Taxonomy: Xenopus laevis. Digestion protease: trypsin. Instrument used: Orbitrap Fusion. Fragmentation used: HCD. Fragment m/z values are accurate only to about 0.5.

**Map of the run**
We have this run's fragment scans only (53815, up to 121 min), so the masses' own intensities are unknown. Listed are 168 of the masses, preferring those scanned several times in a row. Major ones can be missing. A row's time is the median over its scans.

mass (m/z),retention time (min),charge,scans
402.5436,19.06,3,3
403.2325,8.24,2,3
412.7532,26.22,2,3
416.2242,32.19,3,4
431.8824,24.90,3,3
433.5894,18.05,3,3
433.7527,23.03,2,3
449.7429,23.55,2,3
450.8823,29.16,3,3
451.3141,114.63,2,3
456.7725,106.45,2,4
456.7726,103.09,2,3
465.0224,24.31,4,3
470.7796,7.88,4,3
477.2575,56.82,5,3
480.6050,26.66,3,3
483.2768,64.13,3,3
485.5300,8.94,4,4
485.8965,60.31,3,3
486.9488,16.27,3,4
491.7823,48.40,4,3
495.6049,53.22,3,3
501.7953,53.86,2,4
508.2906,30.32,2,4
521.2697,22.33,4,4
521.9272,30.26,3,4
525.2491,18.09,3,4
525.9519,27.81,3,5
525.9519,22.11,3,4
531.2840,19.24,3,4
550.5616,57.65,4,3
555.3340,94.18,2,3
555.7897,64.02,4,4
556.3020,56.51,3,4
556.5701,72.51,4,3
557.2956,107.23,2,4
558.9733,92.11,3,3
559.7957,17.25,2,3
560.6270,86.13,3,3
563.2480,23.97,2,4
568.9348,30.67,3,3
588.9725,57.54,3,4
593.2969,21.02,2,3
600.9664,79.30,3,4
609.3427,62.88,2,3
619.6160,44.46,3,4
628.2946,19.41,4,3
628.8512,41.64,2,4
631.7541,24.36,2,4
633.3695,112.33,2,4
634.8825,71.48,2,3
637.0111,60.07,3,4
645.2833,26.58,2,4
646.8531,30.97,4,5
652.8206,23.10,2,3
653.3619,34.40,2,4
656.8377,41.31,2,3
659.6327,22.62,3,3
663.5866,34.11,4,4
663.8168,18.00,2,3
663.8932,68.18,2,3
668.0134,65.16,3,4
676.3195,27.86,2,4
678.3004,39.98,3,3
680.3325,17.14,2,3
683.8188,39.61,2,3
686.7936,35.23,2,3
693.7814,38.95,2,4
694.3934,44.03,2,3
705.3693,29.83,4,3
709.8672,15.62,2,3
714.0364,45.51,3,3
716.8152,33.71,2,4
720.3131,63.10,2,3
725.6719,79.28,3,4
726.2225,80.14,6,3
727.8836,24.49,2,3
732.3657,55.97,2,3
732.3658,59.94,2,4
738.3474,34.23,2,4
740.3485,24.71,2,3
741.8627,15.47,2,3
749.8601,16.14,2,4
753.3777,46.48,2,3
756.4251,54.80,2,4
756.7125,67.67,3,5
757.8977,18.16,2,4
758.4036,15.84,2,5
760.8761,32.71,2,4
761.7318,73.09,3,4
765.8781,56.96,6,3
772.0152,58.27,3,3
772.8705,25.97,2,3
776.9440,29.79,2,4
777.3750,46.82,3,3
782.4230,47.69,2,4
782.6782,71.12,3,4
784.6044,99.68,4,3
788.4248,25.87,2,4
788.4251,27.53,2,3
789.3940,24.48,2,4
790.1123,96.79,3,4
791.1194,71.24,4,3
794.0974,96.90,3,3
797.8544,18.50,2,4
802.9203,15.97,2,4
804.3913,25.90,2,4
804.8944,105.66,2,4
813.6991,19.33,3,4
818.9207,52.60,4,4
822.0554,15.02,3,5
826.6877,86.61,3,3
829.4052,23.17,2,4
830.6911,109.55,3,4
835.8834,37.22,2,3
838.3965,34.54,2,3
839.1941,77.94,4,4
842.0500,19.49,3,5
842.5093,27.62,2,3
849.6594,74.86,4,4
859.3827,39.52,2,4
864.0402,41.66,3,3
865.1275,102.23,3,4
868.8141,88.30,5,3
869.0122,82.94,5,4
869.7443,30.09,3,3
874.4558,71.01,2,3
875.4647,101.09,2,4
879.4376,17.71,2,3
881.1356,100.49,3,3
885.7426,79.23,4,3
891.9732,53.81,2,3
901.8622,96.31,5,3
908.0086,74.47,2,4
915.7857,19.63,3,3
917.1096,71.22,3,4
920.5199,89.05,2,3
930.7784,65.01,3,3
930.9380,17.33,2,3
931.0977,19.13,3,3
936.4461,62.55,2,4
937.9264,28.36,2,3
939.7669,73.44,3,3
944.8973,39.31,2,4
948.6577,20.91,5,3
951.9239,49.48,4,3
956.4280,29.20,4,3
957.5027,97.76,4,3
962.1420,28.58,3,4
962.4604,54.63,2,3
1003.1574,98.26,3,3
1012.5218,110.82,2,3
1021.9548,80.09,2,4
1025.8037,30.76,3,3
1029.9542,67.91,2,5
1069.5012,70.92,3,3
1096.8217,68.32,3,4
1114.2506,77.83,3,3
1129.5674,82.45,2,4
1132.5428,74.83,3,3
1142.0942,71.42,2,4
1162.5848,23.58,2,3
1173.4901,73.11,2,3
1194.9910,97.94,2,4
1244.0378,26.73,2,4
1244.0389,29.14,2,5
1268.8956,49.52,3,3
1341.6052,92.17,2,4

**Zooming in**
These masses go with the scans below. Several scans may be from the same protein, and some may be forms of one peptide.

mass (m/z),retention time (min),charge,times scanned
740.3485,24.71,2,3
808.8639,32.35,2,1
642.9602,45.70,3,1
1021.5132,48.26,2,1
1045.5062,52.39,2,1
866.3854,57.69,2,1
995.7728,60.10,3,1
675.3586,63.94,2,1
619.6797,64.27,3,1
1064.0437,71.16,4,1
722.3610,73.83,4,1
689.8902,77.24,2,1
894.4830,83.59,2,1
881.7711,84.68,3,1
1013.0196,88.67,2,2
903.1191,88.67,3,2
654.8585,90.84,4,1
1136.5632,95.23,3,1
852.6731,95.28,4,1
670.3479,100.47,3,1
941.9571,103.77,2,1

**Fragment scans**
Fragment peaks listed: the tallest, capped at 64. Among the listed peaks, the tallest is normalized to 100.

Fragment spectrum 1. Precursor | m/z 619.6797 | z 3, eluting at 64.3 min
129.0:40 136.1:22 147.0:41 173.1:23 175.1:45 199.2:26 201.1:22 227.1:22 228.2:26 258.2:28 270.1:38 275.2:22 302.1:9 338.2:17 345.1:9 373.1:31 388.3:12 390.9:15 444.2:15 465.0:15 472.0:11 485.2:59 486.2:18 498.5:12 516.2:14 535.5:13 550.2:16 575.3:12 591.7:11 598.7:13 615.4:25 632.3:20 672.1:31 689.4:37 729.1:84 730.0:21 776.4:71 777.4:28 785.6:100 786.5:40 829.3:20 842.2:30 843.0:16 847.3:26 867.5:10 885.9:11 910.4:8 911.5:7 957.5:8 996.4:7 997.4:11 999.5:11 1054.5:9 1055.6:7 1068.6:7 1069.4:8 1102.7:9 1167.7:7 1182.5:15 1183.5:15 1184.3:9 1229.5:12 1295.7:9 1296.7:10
Fragment matches: [(275.2, "y2"), (388.3, "y3"), (516.2, "y4"), (829.3, "y7"), (1229.5, "y10"), (615.4, "y10^2"), (672.1, "y11^2"), (729.1, "y12^2"), (785.6, "y13^2"), (842.2, "y14^2"), (885.9, "y15^2"), (175.1, "b2"), (129.0, "y1-H2O"), (270.1, "b3-H2O"), (147.0, "y1 or a2"), (258.2, "y2-NH3 or b5^2")]
Assignment: SSIINLMLRSPEQIQK
Match probability: 99%

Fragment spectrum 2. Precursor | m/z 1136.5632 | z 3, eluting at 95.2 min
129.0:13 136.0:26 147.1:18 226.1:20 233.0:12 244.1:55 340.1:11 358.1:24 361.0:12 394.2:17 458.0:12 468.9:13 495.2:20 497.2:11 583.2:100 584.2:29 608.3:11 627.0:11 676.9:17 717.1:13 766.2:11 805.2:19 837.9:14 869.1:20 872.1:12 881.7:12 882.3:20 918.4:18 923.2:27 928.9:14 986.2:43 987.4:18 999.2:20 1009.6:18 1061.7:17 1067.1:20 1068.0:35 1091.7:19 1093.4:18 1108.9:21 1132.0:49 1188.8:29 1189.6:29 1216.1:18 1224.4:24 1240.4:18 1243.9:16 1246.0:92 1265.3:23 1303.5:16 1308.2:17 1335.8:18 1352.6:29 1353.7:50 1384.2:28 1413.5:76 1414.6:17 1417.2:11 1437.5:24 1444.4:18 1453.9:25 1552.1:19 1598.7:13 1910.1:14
Fragment matches: [(147.1, "y1"), (244.1, "y2"), (358.1, "y3"), (583.2, "y5"), (986.2, "y17^2"), (1068.0, "y18^2"), (1132.0, "y19^2"), (1246.0, "y21^2"), (1384.2, "y23^2"), (495.2, "b4"), (805.2, "b6"), (918.4, "b7"), (1437.5, "b11"), (1413.5, "b23^2"), (129.0, "y1-H2O"), (226.1, "y2-H2O"), (340.1, "y3-H2O"), (872.1, "y15-H2O^2 or b21^3"), (928.9, "y16-NH3^2 or y16-H2O^2"), (136.0, "imm. Y"), (584.2, "y5 M+1")]
Assignment: YDTDFYILDKYPLAVRPFYTMPDPQNPK
Match probability: 90%

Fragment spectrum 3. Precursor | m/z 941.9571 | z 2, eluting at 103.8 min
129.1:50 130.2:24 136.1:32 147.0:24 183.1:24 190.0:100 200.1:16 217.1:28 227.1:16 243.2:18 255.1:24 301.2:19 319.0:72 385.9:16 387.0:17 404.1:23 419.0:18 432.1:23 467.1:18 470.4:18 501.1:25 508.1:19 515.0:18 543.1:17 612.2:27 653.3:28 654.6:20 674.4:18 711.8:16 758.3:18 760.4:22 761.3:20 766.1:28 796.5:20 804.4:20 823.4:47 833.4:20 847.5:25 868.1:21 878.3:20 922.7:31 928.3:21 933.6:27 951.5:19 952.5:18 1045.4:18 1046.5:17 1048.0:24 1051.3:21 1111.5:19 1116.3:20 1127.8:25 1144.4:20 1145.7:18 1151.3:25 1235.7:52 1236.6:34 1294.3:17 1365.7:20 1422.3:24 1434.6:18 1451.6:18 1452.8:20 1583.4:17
Fragment matches: [(147.0, "y1"), (653.3, "y5"), (823.4, "y7"), (951.5, "y8"), (1235.7, "y11"), (1451.6, "y13"), (847.5, "y15^2"), (190.0, "b1"), (319.0, "b2"), (432.1, "b3"), (129.1, "y1-H2O"), (243.2, "y2-NH3"), (1434.6, "y13-NH3"), (501.1, "b4-H2O"), (404.1, "a3"), (136.1, "imm. Y"), (1236.6, "y11 M+1"), (1452.8, "y13 M+1")]
Assignment: (+42.01)-M(+15.99)ELSEGNLQGLTEYLK
Match probability: 99%

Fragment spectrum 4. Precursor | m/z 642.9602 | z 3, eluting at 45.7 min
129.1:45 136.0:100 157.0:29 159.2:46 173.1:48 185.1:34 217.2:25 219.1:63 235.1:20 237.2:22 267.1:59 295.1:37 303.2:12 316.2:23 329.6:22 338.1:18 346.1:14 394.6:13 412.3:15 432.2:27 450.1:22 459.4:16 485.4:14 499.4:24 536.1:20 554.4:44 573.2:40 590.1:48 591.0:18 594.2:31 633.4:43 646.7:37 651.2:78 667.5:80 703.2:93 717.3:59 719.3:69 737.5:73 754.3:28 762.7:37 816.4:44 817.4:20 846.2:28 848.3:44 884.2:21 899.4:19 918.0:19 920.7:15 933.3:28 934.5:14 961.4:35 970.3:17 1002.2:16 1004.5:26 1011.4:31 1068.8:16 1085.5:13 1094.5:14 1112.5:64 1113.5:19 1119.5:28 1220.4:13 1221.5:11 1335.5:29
Fragment matches: [(303.2, "y2"), (554.4, "y5"), (717.3, "y6"), (846.2, "y7"), (933.3, "y8"), (1004.5, "y9"), (1119.5, "y10"), (1220.4, "y11"), (1335.5, "y12"), (295.1, "b2"), (267.1, "a2"), (136.0, "imm. Y"), (934.5, "y8 M+1"), (1221.5, "y11 M+1")]
Assignment: YMIALDTDASEYGGHQR
Match probability: 99%

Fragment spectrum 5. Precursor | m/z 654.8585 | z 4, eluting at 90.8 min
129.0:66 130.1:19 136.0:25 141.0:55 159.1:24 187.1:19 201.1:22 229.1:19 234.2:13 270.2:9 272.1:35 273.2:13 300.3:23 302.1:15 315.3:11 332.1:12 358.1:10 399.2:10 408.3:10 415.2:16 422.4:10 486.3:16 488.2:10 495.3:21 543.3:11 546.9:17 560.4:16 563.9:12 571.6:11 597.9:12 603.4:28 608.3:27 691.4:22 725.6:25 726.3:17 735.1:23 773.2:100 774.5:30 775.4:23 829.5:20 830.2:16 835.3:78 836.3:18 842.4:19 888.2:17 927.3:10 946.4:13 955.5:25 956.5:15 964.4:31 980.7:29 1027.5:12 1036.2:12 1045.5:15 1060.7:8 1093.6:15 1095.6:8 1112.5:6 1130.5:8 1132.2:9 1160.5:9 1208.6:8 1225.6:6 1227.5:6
Fragment matches: [(234.2, "y2"), (408.3, "y4"), (495.3, "y5"), (608.3, "y6"), (964.4, "y9"), (546.9, "y10^2"), (603.4, "y11^2"), (725.6, "y13^2"), (888.2, "y16^2"), (980.7, "y18^2"), (773.2, "y21^3"), (835.3, "y22^3"), (300.3, "b2"), (415.2, "b3"), (842.4, "b7"), (129.0, "y1-H2O"), (1036.2, "y19-H2O^2"), (272.1, "a2"), (955.5, "b8 or b16^2"), (159.1, "imm. W")]
Assignment: IWDLEGKIIVDELKQEVISSSSK
Match probability: 99%

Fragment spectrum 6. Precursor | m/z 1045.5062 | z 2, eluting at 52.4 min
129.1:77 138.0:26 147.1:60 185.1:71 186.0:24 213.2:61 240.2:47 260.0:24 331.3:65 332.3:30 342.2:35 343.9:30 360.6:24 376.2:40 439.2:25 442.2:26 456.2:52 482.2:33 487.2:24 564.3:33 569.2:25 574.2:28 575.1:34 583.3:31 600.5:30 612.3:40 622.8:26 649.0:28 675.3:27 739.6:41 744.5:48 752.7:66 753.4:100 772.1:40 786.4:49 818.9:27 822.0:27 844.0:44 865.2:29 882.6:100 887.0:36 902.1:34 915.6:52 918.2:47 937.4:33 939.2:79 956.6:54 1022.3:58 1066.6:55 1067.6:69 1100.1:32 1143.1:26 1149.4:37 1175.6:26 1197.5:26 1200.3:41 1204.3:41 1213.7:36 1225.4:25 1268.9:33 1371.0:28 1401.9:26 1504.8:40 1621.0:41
Fragment matches: [(147.1, "y1"), (331.3, "y3"), (600.5, "y5"), (786.4, "y7"), (915.6, "y8"), (1066.6, "y9"), (1504.8, "y13"), (213.2, "b2"), (342.2, "b3"), (1175.6, "b10"), (129.1, "y1-H2O"), (439.2, "b4-H2O"), (185.1, "a2")]
Assignment: IVEDEPNNIC(+47.98)EADRIAIK
Match probability: 90%

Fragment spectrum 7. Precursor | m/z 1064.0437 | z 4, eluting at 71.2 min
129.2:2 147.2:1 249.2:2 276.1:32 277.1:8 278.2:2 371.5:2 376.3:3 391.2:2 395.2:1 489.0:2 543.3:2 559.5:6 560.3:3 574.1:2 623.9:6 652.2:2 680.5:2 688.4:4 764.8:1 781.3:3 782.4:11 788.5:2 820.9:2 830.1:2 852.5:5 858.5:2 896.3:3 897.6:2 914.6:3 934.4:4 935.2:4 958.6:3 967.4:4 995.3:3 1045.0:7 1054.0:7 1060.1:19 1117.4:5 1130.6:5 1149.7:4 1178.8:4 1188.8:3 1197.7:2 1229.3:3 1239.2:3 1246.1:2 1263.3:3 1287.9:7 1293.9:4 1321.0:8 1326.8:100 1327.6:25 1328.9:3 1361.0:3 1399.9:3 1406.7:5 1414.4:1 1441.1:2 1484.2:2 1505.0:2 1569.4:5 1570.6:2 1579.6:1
Fragment matches: [(276.1, "y2"), (1117.4, "y10"), (559.5, "y10^2"), (623.9, "y11^2"), (688.4, "y12^2"), (781.3, "y14^2"), (896.3, "y16^2"), (782.4, "y21^3"), (376.3, "b3"), (249.2, "a2")]
Assignment: IYVISAAEPRLPLQLEDAVRPETEGEEEGRATVNQDTR as its M+1 isotope
Match probability: 90%

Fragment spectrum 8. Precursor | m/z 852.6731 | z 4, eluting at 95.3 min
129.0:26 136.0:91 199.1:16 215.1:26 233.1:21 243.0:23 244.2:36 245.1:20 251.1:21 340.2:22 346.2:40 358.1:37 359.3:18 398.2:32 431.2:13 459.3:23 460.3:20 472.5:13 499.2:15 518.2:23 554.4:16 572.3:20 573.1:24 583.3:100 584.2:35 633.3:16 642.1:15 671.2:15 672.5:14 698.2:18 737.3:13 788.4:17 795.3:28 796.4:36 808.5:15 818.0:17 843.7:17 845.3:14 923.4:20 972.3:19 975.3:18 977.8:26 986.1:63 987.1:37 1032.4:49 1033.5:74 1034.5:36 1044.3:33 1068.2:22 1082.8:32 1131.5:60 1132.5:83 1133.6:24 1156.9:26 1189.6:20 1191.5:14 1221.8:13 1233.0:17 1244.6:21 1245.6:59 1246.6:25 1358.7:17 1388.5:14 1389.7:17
The same neutral mass as scan 2, in a different charge state and at about the same time. Shared peaks include scan 2's y2, y3, y5, y17^2, y19^2 and y21^2.
Fragment matches: [(244.2, "y2"), (358.1, "y3"), (583.3, "y5"), (698.2, "y6"), (795.3, "y7"), (398.2, "y7^2"), (845.3, "y14^2"), (986.1, "y17^2"), (1131.5, "y19^2"), (1189.6, "y20^2"), (1245.6, "y21^2"), (1044.3, "y26^3"), (642.1, "b5"), (1191.5, "b19^2"), (129.0, "y1-H2O"), (340.2, "y3-H2O"), (251.1, "a2"), (136.0, "imm. Y"), (584.2, "y5 M+1")]
Assignment: YDTDFYILDKYPLAVRPFYTMPDPQNPK
Match probability: 99%

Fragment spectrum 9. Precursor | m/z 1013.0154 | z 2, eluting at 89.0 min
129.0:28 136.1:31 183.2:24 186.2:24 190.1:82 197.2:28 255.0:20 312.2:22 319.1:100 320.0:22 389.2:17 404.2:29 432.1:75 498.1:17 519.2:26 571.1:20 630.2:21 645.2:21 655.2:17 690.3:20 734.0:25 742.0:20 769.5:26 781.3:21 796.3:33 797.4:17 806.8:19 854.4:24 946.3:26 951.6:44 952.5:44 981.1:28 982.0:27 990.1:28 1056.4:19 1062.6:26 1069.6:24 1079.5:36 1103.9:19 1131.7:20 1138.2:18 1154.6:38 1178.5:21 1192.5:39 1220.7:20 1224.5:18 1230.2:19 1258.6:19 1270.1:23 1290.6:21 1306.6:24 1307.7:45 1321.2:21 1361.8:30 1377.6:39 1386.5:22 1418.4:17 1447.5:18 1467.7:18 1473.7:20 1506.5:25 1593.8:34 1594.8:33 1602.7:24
Fragment matches: [(781.3, "y6"), (951.6, "y8"), (1079.5, "y9"), (1192.5, "y10"), (1306.6, "y11"), (1377.6, "y12"), (1506.5, "y13"), (1593.8, "y14"), (190.1, "b1"), (319.1, "b2"), (432.1, "b3"), (519.2, "b4"), (946.3, "b8"), (129.0, "y1-H2O"), (630.2, "b5-H2O"), (1056.4, "b9-H2O"), (404.2, "a3"), (136.1, "imm. Y"), (1594.8, "y14 M+1")]
Assignment: (+42.01)-M(+15.99)ELSEANLQGLTEYLKK
Match probability: 99%

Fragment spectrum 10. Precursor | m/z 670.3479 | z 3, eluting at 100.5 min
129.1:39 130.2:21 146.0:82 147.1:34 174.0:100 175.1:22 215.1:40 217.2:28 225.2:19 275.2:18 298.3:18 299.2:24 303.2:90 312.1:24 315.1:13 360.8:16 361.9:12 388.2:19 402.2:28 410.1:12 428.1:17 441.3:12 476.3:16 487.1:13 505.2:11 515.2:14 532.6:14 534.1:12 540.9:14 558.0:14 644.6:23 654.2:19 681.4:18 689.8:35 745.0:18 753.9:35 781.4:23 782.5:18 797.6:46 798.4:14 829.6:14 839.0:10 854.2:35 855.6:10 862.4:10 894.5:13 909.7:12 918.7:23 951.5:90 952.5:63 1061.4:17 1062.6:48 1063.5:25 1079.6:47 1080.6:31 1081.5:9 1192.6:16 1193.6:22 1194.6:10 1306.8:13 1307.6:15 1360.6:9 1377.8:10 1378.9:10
Relative to scan 9, this peptide measures about 15.99 Da lighter. Shared peaks include scan 9's y6, y8, y9, y10, y11 and y12. Moved by the same mass: that scan's b1 to 174.0, b2 to 303.2.
Fragment matches: [(147.1, "y1"), (275.2, "y2"), (781.4, "y6"), (894.5, "y7"), (951.5, "y8"), (476.3, "y8^2"), (1079.6, "y9"), (360.8, "y9^3"), (1192.6, "y10"), (1306.8, "y11"), (654.2, "y11^2"), (1377.8, "y12"), (689.8, "y12^2"), (753.9, "y13^2"), (797.6, "y14^2"), (854.2, "y15^2"), (918.7, "y16^2"), (174.0, "b1"), (303.2, "b2"), (129.1, "y1-H2O"), (1062.6, "y9-NH3"), (745.0, "y13-H2O^2"), (146.0, "a1"), (388.2, "y3 or a3"), (952.5, "y8 M+1"), (1063.5, "y9-NH3 M+1"), (1080.6, "y9 M+1"), (1378.9, "y12 M+1")]
Assignment: (+42.01)-MELSEANLQGLTEYLKK
Match probability: 99%

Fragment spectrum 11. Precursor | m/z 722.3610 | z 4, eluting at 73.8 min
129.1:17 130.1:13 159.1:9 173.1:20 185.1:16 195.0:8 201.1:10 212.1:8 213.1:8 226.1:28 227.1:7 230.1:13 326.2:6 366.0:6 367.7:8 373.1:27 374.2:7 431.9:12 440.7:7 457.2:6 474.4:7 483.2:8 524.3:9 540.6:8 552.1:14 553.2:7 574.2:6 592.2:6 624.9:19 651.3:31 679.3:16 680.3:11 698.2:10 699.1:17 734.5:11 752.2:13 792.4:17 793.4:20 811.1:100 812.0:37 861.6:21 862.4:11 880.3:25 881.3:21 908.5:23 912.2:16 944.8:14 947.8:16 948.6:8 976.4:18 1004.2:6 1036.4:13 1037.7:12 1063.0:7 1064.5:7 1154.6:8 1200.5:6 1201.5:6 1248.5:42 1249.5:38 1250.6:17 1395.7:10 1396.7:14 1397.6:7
Fragment matches: [(592.2, "y5"), (679.3, "y6"), (792.4, "y7"), (1036.4, "y9"), (1248.5, "y11"), (1395.7, "y12"), (698.2, "y12^2"), (811.1, "y14^2"), (861.6, "y15^2"), (912.2, "y16^2"), (947.8, "y17^2"), (1004.2, "y18^2"), (195.0, "b2"), (366.0, "b4"), (552.1, "b5"), (651.3, "b6"), (326.2, "b6^2"), (752.2, "b7"), (880.3, "b8"), (440.7, "b8^2"), (1064.5, "b10"), (129.1, "y1-H2O"), (574.2, "y5-H2O"), (976.4, "b9-NH3"), (624.9, "y11^2 or b12-H2O^2"), (159.1, "imm. W"), (553.2, "b5 M+1"), (1249.5, "y11 M+1")]
Assignment: GHNGWVTQIATTPQFPDMILSSSRDK
Match probability: 99%

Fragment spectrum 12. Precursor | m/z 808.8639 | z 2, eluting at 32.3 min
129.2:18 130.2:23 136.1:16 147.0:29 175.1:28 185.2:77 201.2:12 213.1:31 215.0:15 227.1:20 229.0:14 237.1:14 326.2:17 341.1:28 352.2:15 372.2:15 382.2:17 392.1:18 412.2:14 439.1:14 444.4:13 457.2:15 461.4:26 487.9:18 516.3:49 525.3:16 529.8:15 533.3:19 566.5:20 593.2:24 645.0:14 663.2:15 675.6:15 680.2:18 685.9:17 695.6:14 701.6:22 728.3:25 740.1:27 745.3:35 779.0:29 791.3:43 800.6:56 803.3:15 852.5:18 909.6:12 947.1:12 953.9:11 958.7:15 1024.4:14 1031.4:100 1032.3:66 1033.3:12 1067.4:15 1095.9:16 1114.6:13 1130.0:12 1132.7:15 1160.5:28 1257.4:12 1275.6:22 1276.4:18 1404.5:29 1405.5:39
Relative to scan 6, this peptide measures about 473.28 Da lighter. The peaks in common include that scan's b2. Moved by the same mass: scan 6's y9 to 593.2 (y5 here), y13 to 1031.4 (y9 here).
Fragment matches: [(175.1, "y1"), (593.2, "y5"), (1031.4, "y9"), (516.3, "y9^2"), (1160.5, "y10"), (1275.6, "y11"), (1404.5, "y12"), (213.1, "b2"), (457.2, "b4"), (1024.4, "b9"), (439.1, "b4-H2O"), (185.2, "a2"), (1032.3, "y9 M+1"), (1276.4, "y11 M+1")]
Assignment: IVEDEPNNICEADR
Match probability: 90%

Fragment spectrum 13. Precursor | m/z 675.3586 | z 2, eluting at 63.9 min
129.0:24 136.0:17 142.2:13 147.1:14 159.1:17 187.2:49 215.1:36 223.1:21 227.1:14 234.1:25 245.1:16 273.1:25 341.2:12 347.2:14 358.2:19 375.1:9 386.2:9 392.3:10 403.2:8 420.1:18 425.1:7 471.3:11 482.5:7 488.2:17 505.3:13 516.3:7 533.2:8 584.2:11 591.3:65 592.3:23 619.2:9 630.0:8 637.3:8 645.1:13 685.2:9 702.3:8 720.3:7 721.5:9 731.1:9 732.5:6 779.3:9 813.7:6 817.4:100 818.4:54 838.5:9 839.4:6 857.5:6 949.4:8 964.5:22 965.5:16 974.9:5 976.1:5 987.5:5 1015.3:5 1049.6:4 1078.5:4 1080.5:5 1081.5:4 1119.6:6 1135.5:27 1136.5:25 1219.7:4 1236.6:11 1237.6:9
Fragment matches: [(147.1, "y1"), (234.1, "y2"), (347.2, "y3"), (591.3, "y5"), (720.3, "y6"), (817.4, "y7"), (964.5, "y8"), (1078.5, "y9"), (1135.5, "y10"), (1236.6, "y11"), (215.1, "b2"), (386.2, "b4"), (533.2, "b5"), (129.0, "y1-H2O"), (1219.7, "y11-NH3"), (516.3, "b5-NH3"), (838.5, "b8-H2O"), (187.2, "a2"), (358.2, "a4"), (505.3, "a5"), (592.3, "y5 M+1"), (818.4, "y7 M+1"), (965.5, "y8 M+1"), (1237.6, "y11 M+1")]
Assignment: ITGNFPEPFLSK
Match probability: 99%

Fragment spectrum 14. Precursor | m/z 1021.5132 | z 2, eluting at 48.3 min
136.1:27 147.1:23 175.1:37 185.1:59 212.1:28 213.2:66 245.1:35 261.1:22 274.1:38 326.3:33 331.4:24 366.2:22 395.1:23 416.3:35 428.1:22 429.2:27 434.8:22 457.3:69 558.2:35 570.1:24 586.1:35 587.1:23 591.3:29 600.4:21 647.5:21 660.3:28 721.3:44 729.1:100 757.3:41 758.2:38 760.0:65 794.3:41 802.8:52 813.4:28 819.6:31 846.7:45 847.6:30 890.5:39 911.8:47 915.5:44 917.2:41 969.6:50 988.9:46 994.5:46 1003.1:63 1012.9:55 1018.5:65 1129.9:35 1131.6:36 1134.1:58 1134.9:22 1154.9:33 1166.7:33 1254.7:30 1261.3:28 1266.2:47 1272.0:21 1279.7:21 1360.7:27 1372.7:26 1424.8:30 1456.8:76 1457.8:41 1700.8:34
Relative to scan 6, this peptide measures about 47.99 Da lighter. The peaks in common include scan 6's b2, y1, y3, y5 and y8. Shifted by that mass: scan 6's y9 to 1018.5, y13 to 1456.8.
Fragment matches: [(147.1, "y1"), (331.4, "y3"), (600.4, "y5"), (915.5, "y8"), (1018.5, "y9"), (1131.6, "y10"), (1456.8, "y13"), (729.1, "y13^2"), (1700.8, "y15"), (213.2, "b2"), (457.3, "b4"), (185.1, "a2"), (429.2, "a4"), (1012.9, "p-H2O^2"), (1457.8, "y13 M+1")]
Assignment: IVEDEPNNICEADRIAIK
Match probability: 99%

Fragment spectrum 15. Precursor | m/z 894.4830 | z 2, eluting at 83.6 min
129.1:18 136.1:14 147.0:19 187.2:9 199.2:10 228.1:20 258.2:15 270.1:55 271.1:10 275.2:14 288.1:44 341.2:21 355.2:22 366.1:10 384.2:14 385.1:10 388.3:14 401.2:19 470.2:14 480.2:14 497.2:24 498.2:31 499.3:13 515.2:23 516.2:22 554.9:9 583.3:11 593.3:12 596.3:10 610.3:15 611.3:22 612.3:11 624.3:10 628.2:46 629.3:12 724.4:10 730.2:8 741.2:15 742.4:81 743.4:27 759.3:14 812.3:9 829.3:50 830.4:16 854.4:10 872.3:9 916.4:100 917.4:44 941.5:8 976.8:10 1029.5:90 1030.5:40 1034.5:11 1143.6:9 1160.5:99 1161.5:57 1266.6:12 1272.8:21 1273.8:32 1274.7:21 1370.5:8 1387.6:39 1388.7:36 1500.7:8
Fragment matches: [(275.2, "y2"), (516.2, "y4"), (742.4, "y6"), (829.3, "y7"), (916.4, "y8"), (1029.5, "y9"), (1160.5, "y10"), (1273.8, "y11"), (1387.6, "y12"), (1500.7, "y13"), (288.1, "b3"), (401.2, "b4"), (515.2, "b5"), (628.2, "b6"), (759.3, "b7"), (872.3, "b8"), (1143.6, "b11"), (724.4, "y6-H2O"), (812.3, "y7-NH3"), (270.1, "b3-H2O"), (384.2, "b4-NH3"), (497.2, "b5-H2O"), (610.3, "b6-H2O"), (611.3, "b6-NH3"), (741.2, "b7-H2O"), (854.4, "b8-H2O"), (941.5, "b9-H2O"), (147.0, "a2 or y1"), (498.2, "y4-H2O or b5-NH3"), (612.3, "b6-NH3 M+1"), (629.3, "b6 M+1"), (743.4, "y6 M+1"), (830.4, "y7 M+1"), (917.4, "y8 M+1"), (1030.5, "y9 M+1"), (1161.5, "y10 M+1"), (1274.7, "y11 M+1"), (1388.7, "y12 M+1")]
Assignment: SSIINLMLSSPEQIQK
Match probability: 99%

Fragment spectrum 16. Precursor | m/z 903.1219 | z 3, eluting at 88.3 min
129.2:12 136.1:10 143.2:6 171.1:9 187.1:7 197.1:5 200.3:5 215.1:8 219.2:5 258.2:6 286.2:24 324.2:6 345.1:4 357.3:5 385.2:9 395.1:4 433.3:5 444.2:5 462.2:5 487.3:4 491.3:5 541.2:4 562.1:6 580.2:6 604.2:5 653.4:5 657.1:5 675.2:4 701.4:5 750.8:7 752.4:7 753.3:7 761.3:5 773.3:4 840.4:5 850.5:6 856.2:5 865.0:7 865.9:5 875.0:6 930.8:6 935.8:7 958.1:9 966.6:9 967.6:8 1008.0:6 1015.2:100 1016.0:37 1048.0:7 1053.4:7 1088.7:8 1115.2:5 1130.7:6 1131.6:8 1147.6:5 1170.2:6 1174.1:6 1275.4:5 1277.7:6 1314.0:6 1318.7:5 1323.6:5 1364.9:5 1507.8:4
Fragment matches: none
Assignment: no reliable match

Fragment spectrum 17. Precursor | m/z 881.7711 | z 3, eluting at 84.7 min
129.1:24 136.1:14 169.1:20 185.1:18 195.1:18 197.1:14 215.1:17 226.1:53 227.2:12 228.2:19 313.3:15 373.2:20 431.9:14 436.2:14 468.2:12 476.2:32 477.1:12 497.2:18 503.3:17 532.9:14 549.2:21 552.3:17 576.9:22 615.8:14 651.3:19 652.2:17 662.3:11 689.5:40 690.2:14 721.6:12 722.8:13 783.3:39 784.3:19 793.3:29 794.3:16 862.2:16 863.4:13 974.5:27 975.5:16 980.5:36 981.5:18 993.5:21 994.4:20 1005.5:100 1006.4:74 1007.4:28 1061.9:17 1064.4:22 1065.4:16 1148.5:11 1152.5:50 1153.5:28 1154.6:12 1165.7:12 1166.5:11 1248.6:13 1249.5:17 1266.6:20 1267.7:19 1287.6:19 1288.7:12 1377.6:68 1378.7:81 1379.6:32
Relative to scan 11, the neutral mass is about 243.12 Da lighter. Recurring here: scan 11's b2, b5, b6 and b10. Shifted by that mass: scan 11's y6 to 436.2 (y4 here), y7 to 549.2 (y5 here), y9 to 793.3 (y7 here), y11 to 1005.5 (y9 here), y12 to 1152.5 (y10 here).
Fragment matches: [(436.2, "y4"), (549.2, "y5"), (662.3, "y6"), (793.3, "y7"), (1005.5, "y9"), (503.3, "y9^2"), (1152.5, "y10"), (576.9, "y10^2"), (1377.6, "y12"), (689.5, "y12^2"), (195.1, "b2"), (552.3, "b5"), (651.3, "b6"), (993.5, "b9"), (497.2, "b9^2"), (1064.4, "b10"), (532.9, "b10^2"), (1266.6, "b12"), (1248.6, "b12-H2O"), (1148.5, "b11-NH3 or b21^2"), (794.3, "y7 M+1"), (1006.4, "y9 M+1"), (1065.4, "b10 M+1"), (1153.5, "y10 M+1"), (1267.7, "b12 M+1")]
Assignment: GHNGWVTQIATTPQFPDMILSSSR
Match probability: 99%

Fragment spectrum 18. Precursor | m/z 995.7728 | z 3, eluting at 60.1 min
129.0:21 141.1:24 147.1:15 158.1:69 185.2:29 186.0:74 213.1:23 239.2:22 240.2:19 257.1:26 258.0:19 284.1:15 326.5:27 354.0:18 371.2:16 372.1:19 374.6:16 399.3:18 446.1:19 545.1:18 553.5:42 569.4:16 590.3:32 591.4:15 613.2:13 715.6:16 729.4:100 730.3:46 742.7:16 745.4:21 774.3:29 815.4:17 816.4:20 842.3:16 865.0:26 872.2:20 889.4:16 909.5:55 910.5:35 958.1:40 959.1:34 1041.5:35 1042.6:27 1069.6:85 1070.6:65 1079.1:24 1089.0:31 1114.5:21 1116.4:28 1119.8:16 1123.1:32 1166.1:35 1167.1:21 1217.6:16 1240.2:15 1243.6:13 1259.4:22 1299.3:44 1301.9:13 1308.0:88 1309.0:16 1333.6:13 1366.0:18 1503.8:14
Fragment matches: [(147.1, "y1"), (446.1, "y4"), (729.4, "y6"), (1116.4, "y10"), (1079.1, "y19^2"), (1166.1, "y21^2"), (1259.4, "y22^2"), (1308.0, "y23^2"), (872.2, "y23^3"), (958.1, "y26^3"), (186.0, "b2"), (257.1, "b3"), (372.1, "b4"), (1299.3, "b24^2"), (371.2, "y3-H2O"), (239.2, "b3-H2O"), (354.0, "b4-H2O"), (158.1, "a2"), (129.0, "y1-H2O or b3^2"), (730.3, "y6 M+1")]
Assignment: NAADPWSSWNEPKPSSDNTGDPWGNQK
Match probability: 99%

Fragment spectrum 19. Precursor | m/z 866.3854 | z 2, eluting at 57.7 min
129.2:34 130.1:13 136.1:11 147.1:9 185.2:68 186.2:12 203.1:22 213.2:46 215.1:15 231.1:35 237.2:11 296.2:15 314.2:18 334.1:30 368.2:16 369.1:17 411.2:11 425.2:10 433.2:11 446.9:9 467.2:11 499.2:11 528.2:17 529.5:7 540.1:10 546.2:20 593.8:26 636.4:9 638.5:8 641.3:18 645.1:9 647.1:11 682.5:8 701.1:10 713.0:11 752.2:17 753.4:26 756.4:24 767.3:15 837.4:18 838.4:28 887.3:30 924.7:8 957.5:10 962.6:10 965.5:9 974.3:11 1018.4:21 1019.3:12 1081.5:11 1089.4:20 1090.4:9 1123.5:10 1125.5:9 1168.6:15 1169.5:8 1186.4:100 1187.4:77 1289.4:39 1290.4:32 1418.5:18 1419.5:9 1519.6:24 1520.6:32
Fragment matches: [(147.1, "y1"), (411.2, "y3"), (540.1, "y4"), (641.3, "y5"), (756.4, "y6"), (887.3, "y7"), (1018.4, "y8"), (1089.4, "y9"), (1186.4, "y10"), (593.8, "y10^2"), (1289.4, "y11"), (1418.5, "y12"), (1519.6, "y13"), (213.2, "b2"), (314.2, "b3"), (546.2, "b5"), (129.2, "y1-H2O"), (231.1, "y2-NH3"), (296.2, "b3-H2O"), (425.2, "b4-H2O"), (528.2, "b5-H2O"), (185.2, "a2"), (136.1, "imm. Y"), (1019.3, "y8 M+1"), (1090.4, "y9 M+1"), (1187.4, "y10 M+1"), (1290.4, "y11 M+1"), (1419.5, "y12 M+1")]
Assignment: VLTECPAMMDTEYTK
Match probability: 99%

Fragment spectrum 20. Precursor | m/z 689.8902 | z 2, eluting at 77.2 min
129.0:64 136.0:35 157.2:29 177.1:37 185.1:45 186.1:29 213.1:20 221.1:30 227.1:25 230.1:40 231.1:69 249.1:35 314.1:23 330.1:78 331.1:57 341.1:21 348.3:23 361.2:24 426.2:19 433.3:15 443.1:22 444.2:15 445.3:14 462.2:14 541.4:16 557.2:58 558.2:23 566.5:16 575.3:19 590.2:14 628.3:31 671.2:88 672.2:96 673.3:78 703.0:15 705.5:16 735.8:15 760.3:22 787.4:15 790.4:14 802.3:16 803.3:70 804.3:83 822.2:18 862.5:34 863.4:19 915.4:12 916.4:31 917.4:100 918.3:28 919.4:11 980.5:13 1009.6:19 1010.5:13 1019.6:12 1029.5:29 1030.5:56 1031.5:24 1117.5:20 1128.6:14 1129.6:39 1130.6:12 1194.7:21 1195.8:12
Fragment matches: [(361.2, "y3"), (557.2, "y5"), (628.3, "y6"), (862.5, "y8"), (1009.6, "y9"), (1194.7, "y11"), (185.1, "b2"), (822.2, "b8"), (804.3, "b8-H2O"), (157.2, "a2"), (558.2, "y5 M+1"), (863.4, "y8 M+1"), (1010.5, "y9 M+1"), (1195.8, "y11 M+1")]
Assignment: LAANFSFAPVTKL
Match probability: 90%

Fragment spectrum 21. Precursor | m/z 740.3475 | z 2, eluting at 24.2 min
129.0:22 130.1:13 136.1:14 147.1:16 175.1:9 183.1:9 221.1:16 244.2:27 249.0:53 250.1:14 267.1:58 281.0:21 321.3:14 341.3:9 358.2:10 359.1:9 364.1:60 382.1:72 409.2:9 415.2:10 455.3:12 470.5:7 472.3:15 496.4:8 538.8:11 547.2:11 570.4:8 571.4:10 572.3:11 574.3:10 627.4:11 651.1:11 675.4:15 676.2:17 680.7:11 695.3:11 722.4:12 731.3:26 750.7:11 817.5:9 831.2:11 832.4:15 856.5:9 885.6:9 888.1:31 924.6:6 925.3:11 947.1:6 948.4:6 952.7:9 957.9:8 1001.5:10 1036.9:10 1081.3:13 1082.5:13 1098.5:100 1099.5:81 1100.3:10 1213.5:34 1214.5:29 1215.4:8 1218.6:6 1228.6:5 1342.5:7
Fragment matches: [(147.1, "y1"), (244.2, "y2"), (358.2, "y3"), (472.3, "y4"), (571.4, "y5"), (831.2, "y7"), (1001.5, "y9"), (1098.5, "y10"), (1213.5, "y11"), (267.1, "b2"), (382.1, "b3"), (129.0, "y1-H2O"), (249.0, "b2-H2O"), (364.1, "b3-H2O"), (574.3, "b5-H2O"), (1218.6, "b11-H2O"), (455.3, "y4-NH3 or b8^2"), (731.3, "p-H2O^2"), (1099.5, "y10 M+1"), (1214.5, "y11 M+1")]
Assignment: EHDPIGEMVNNPK
Match probability: 99%

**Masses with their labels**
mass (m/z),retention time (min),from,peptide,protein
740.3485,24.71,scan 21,EHDPIGEMVNNPK,cse1l
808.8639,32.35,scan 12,IVEDEPNNICEADR,a variant or close relative of cse1l
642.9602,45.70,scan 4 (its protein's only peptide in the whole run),YMIALDTDASEYGGHQR,gbe1.L (rests on one peptide)
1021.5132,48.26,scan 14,IVEDEPNNICEADRIAIK,a variant or close relative of cse1l
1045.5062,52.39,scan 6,IVEDEPNNIC(+47.98)EADRIAIK,a variant or close relative of cse1l
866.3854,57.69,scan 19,VLTECPAMMDTEYTK,a variant or close relative of cse1l
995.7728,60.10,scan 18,NAADPWSSWNEPKPSSDNTGDPWGNQK,snx9.S
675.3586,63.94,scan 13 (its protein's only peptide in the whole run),ITGNFPEPFLSK,adad1 (rests on one peptide)
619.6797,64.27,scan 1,SSIINLMLRSPEQIQK,cse1l
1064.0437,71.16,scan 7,IYVISAAEPRLPLQLEDAVRPETEGEEEGRATVNQDTR as its M+1 isotope,dars1.L
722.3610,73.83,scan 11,GHNGWVTQIATTPQFPDMILSSSRDK,rack1.L
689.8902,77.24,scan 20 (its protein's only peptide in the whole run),LAANFSFAPVTKL,marf1.S (rests on one peptide)
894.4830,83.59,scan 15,SSIINLMLSSPEQIQK,a variant or close relative of cse1l
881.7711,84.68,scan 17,GHNGWVTQIATTPQFPDMILSSSR,rack1.L
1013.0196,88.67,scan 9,(+42.01)-M(+15.99)ELSEANLQGLTEYLKK,a variant or close relative of cse1l
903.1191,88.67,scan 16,not assigned,-
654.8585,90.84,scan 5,IWDLEGKIIVDELKQEVISSSSK,rack1.L
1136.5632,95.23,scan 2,YDTDFYILDKYPLAVRPFYTMPDPQNPK,dars1.L
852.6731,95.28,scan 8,YDTDFYILDKYPLAVRPFYTMPDPQNPK,dars1.L
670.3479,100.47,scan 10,(+42.01)-MELSEANLQGLTEYLKK,a variant or close relative of cse1l
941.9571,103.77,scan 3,(+42.01)-M(+15.99)ELSEGNLQGLTEYLK,cse1l

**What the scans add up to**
- Scans 1, 3, 6, 9, 10, 12, 14, 15, 19 and 21: 8 peptides of Exportin-2 (cse1l, Q6GMY9) or of its close relatives.
- Scans 2, 7 and 8: 2 peptides of Aspartate--tRNA ligase, cytoplasmic (dars1.L, A0A8J0TR49). These scans cover residues 174-211 and 416-443 of its 533 residues.
- Scans 5, 11 and 17: 3 peptides of Small ribosomal subunit protein RACK1 (rack1.L, Q8AVP6). These scans cover residues 13-38 and 258-280 of its 317 residues.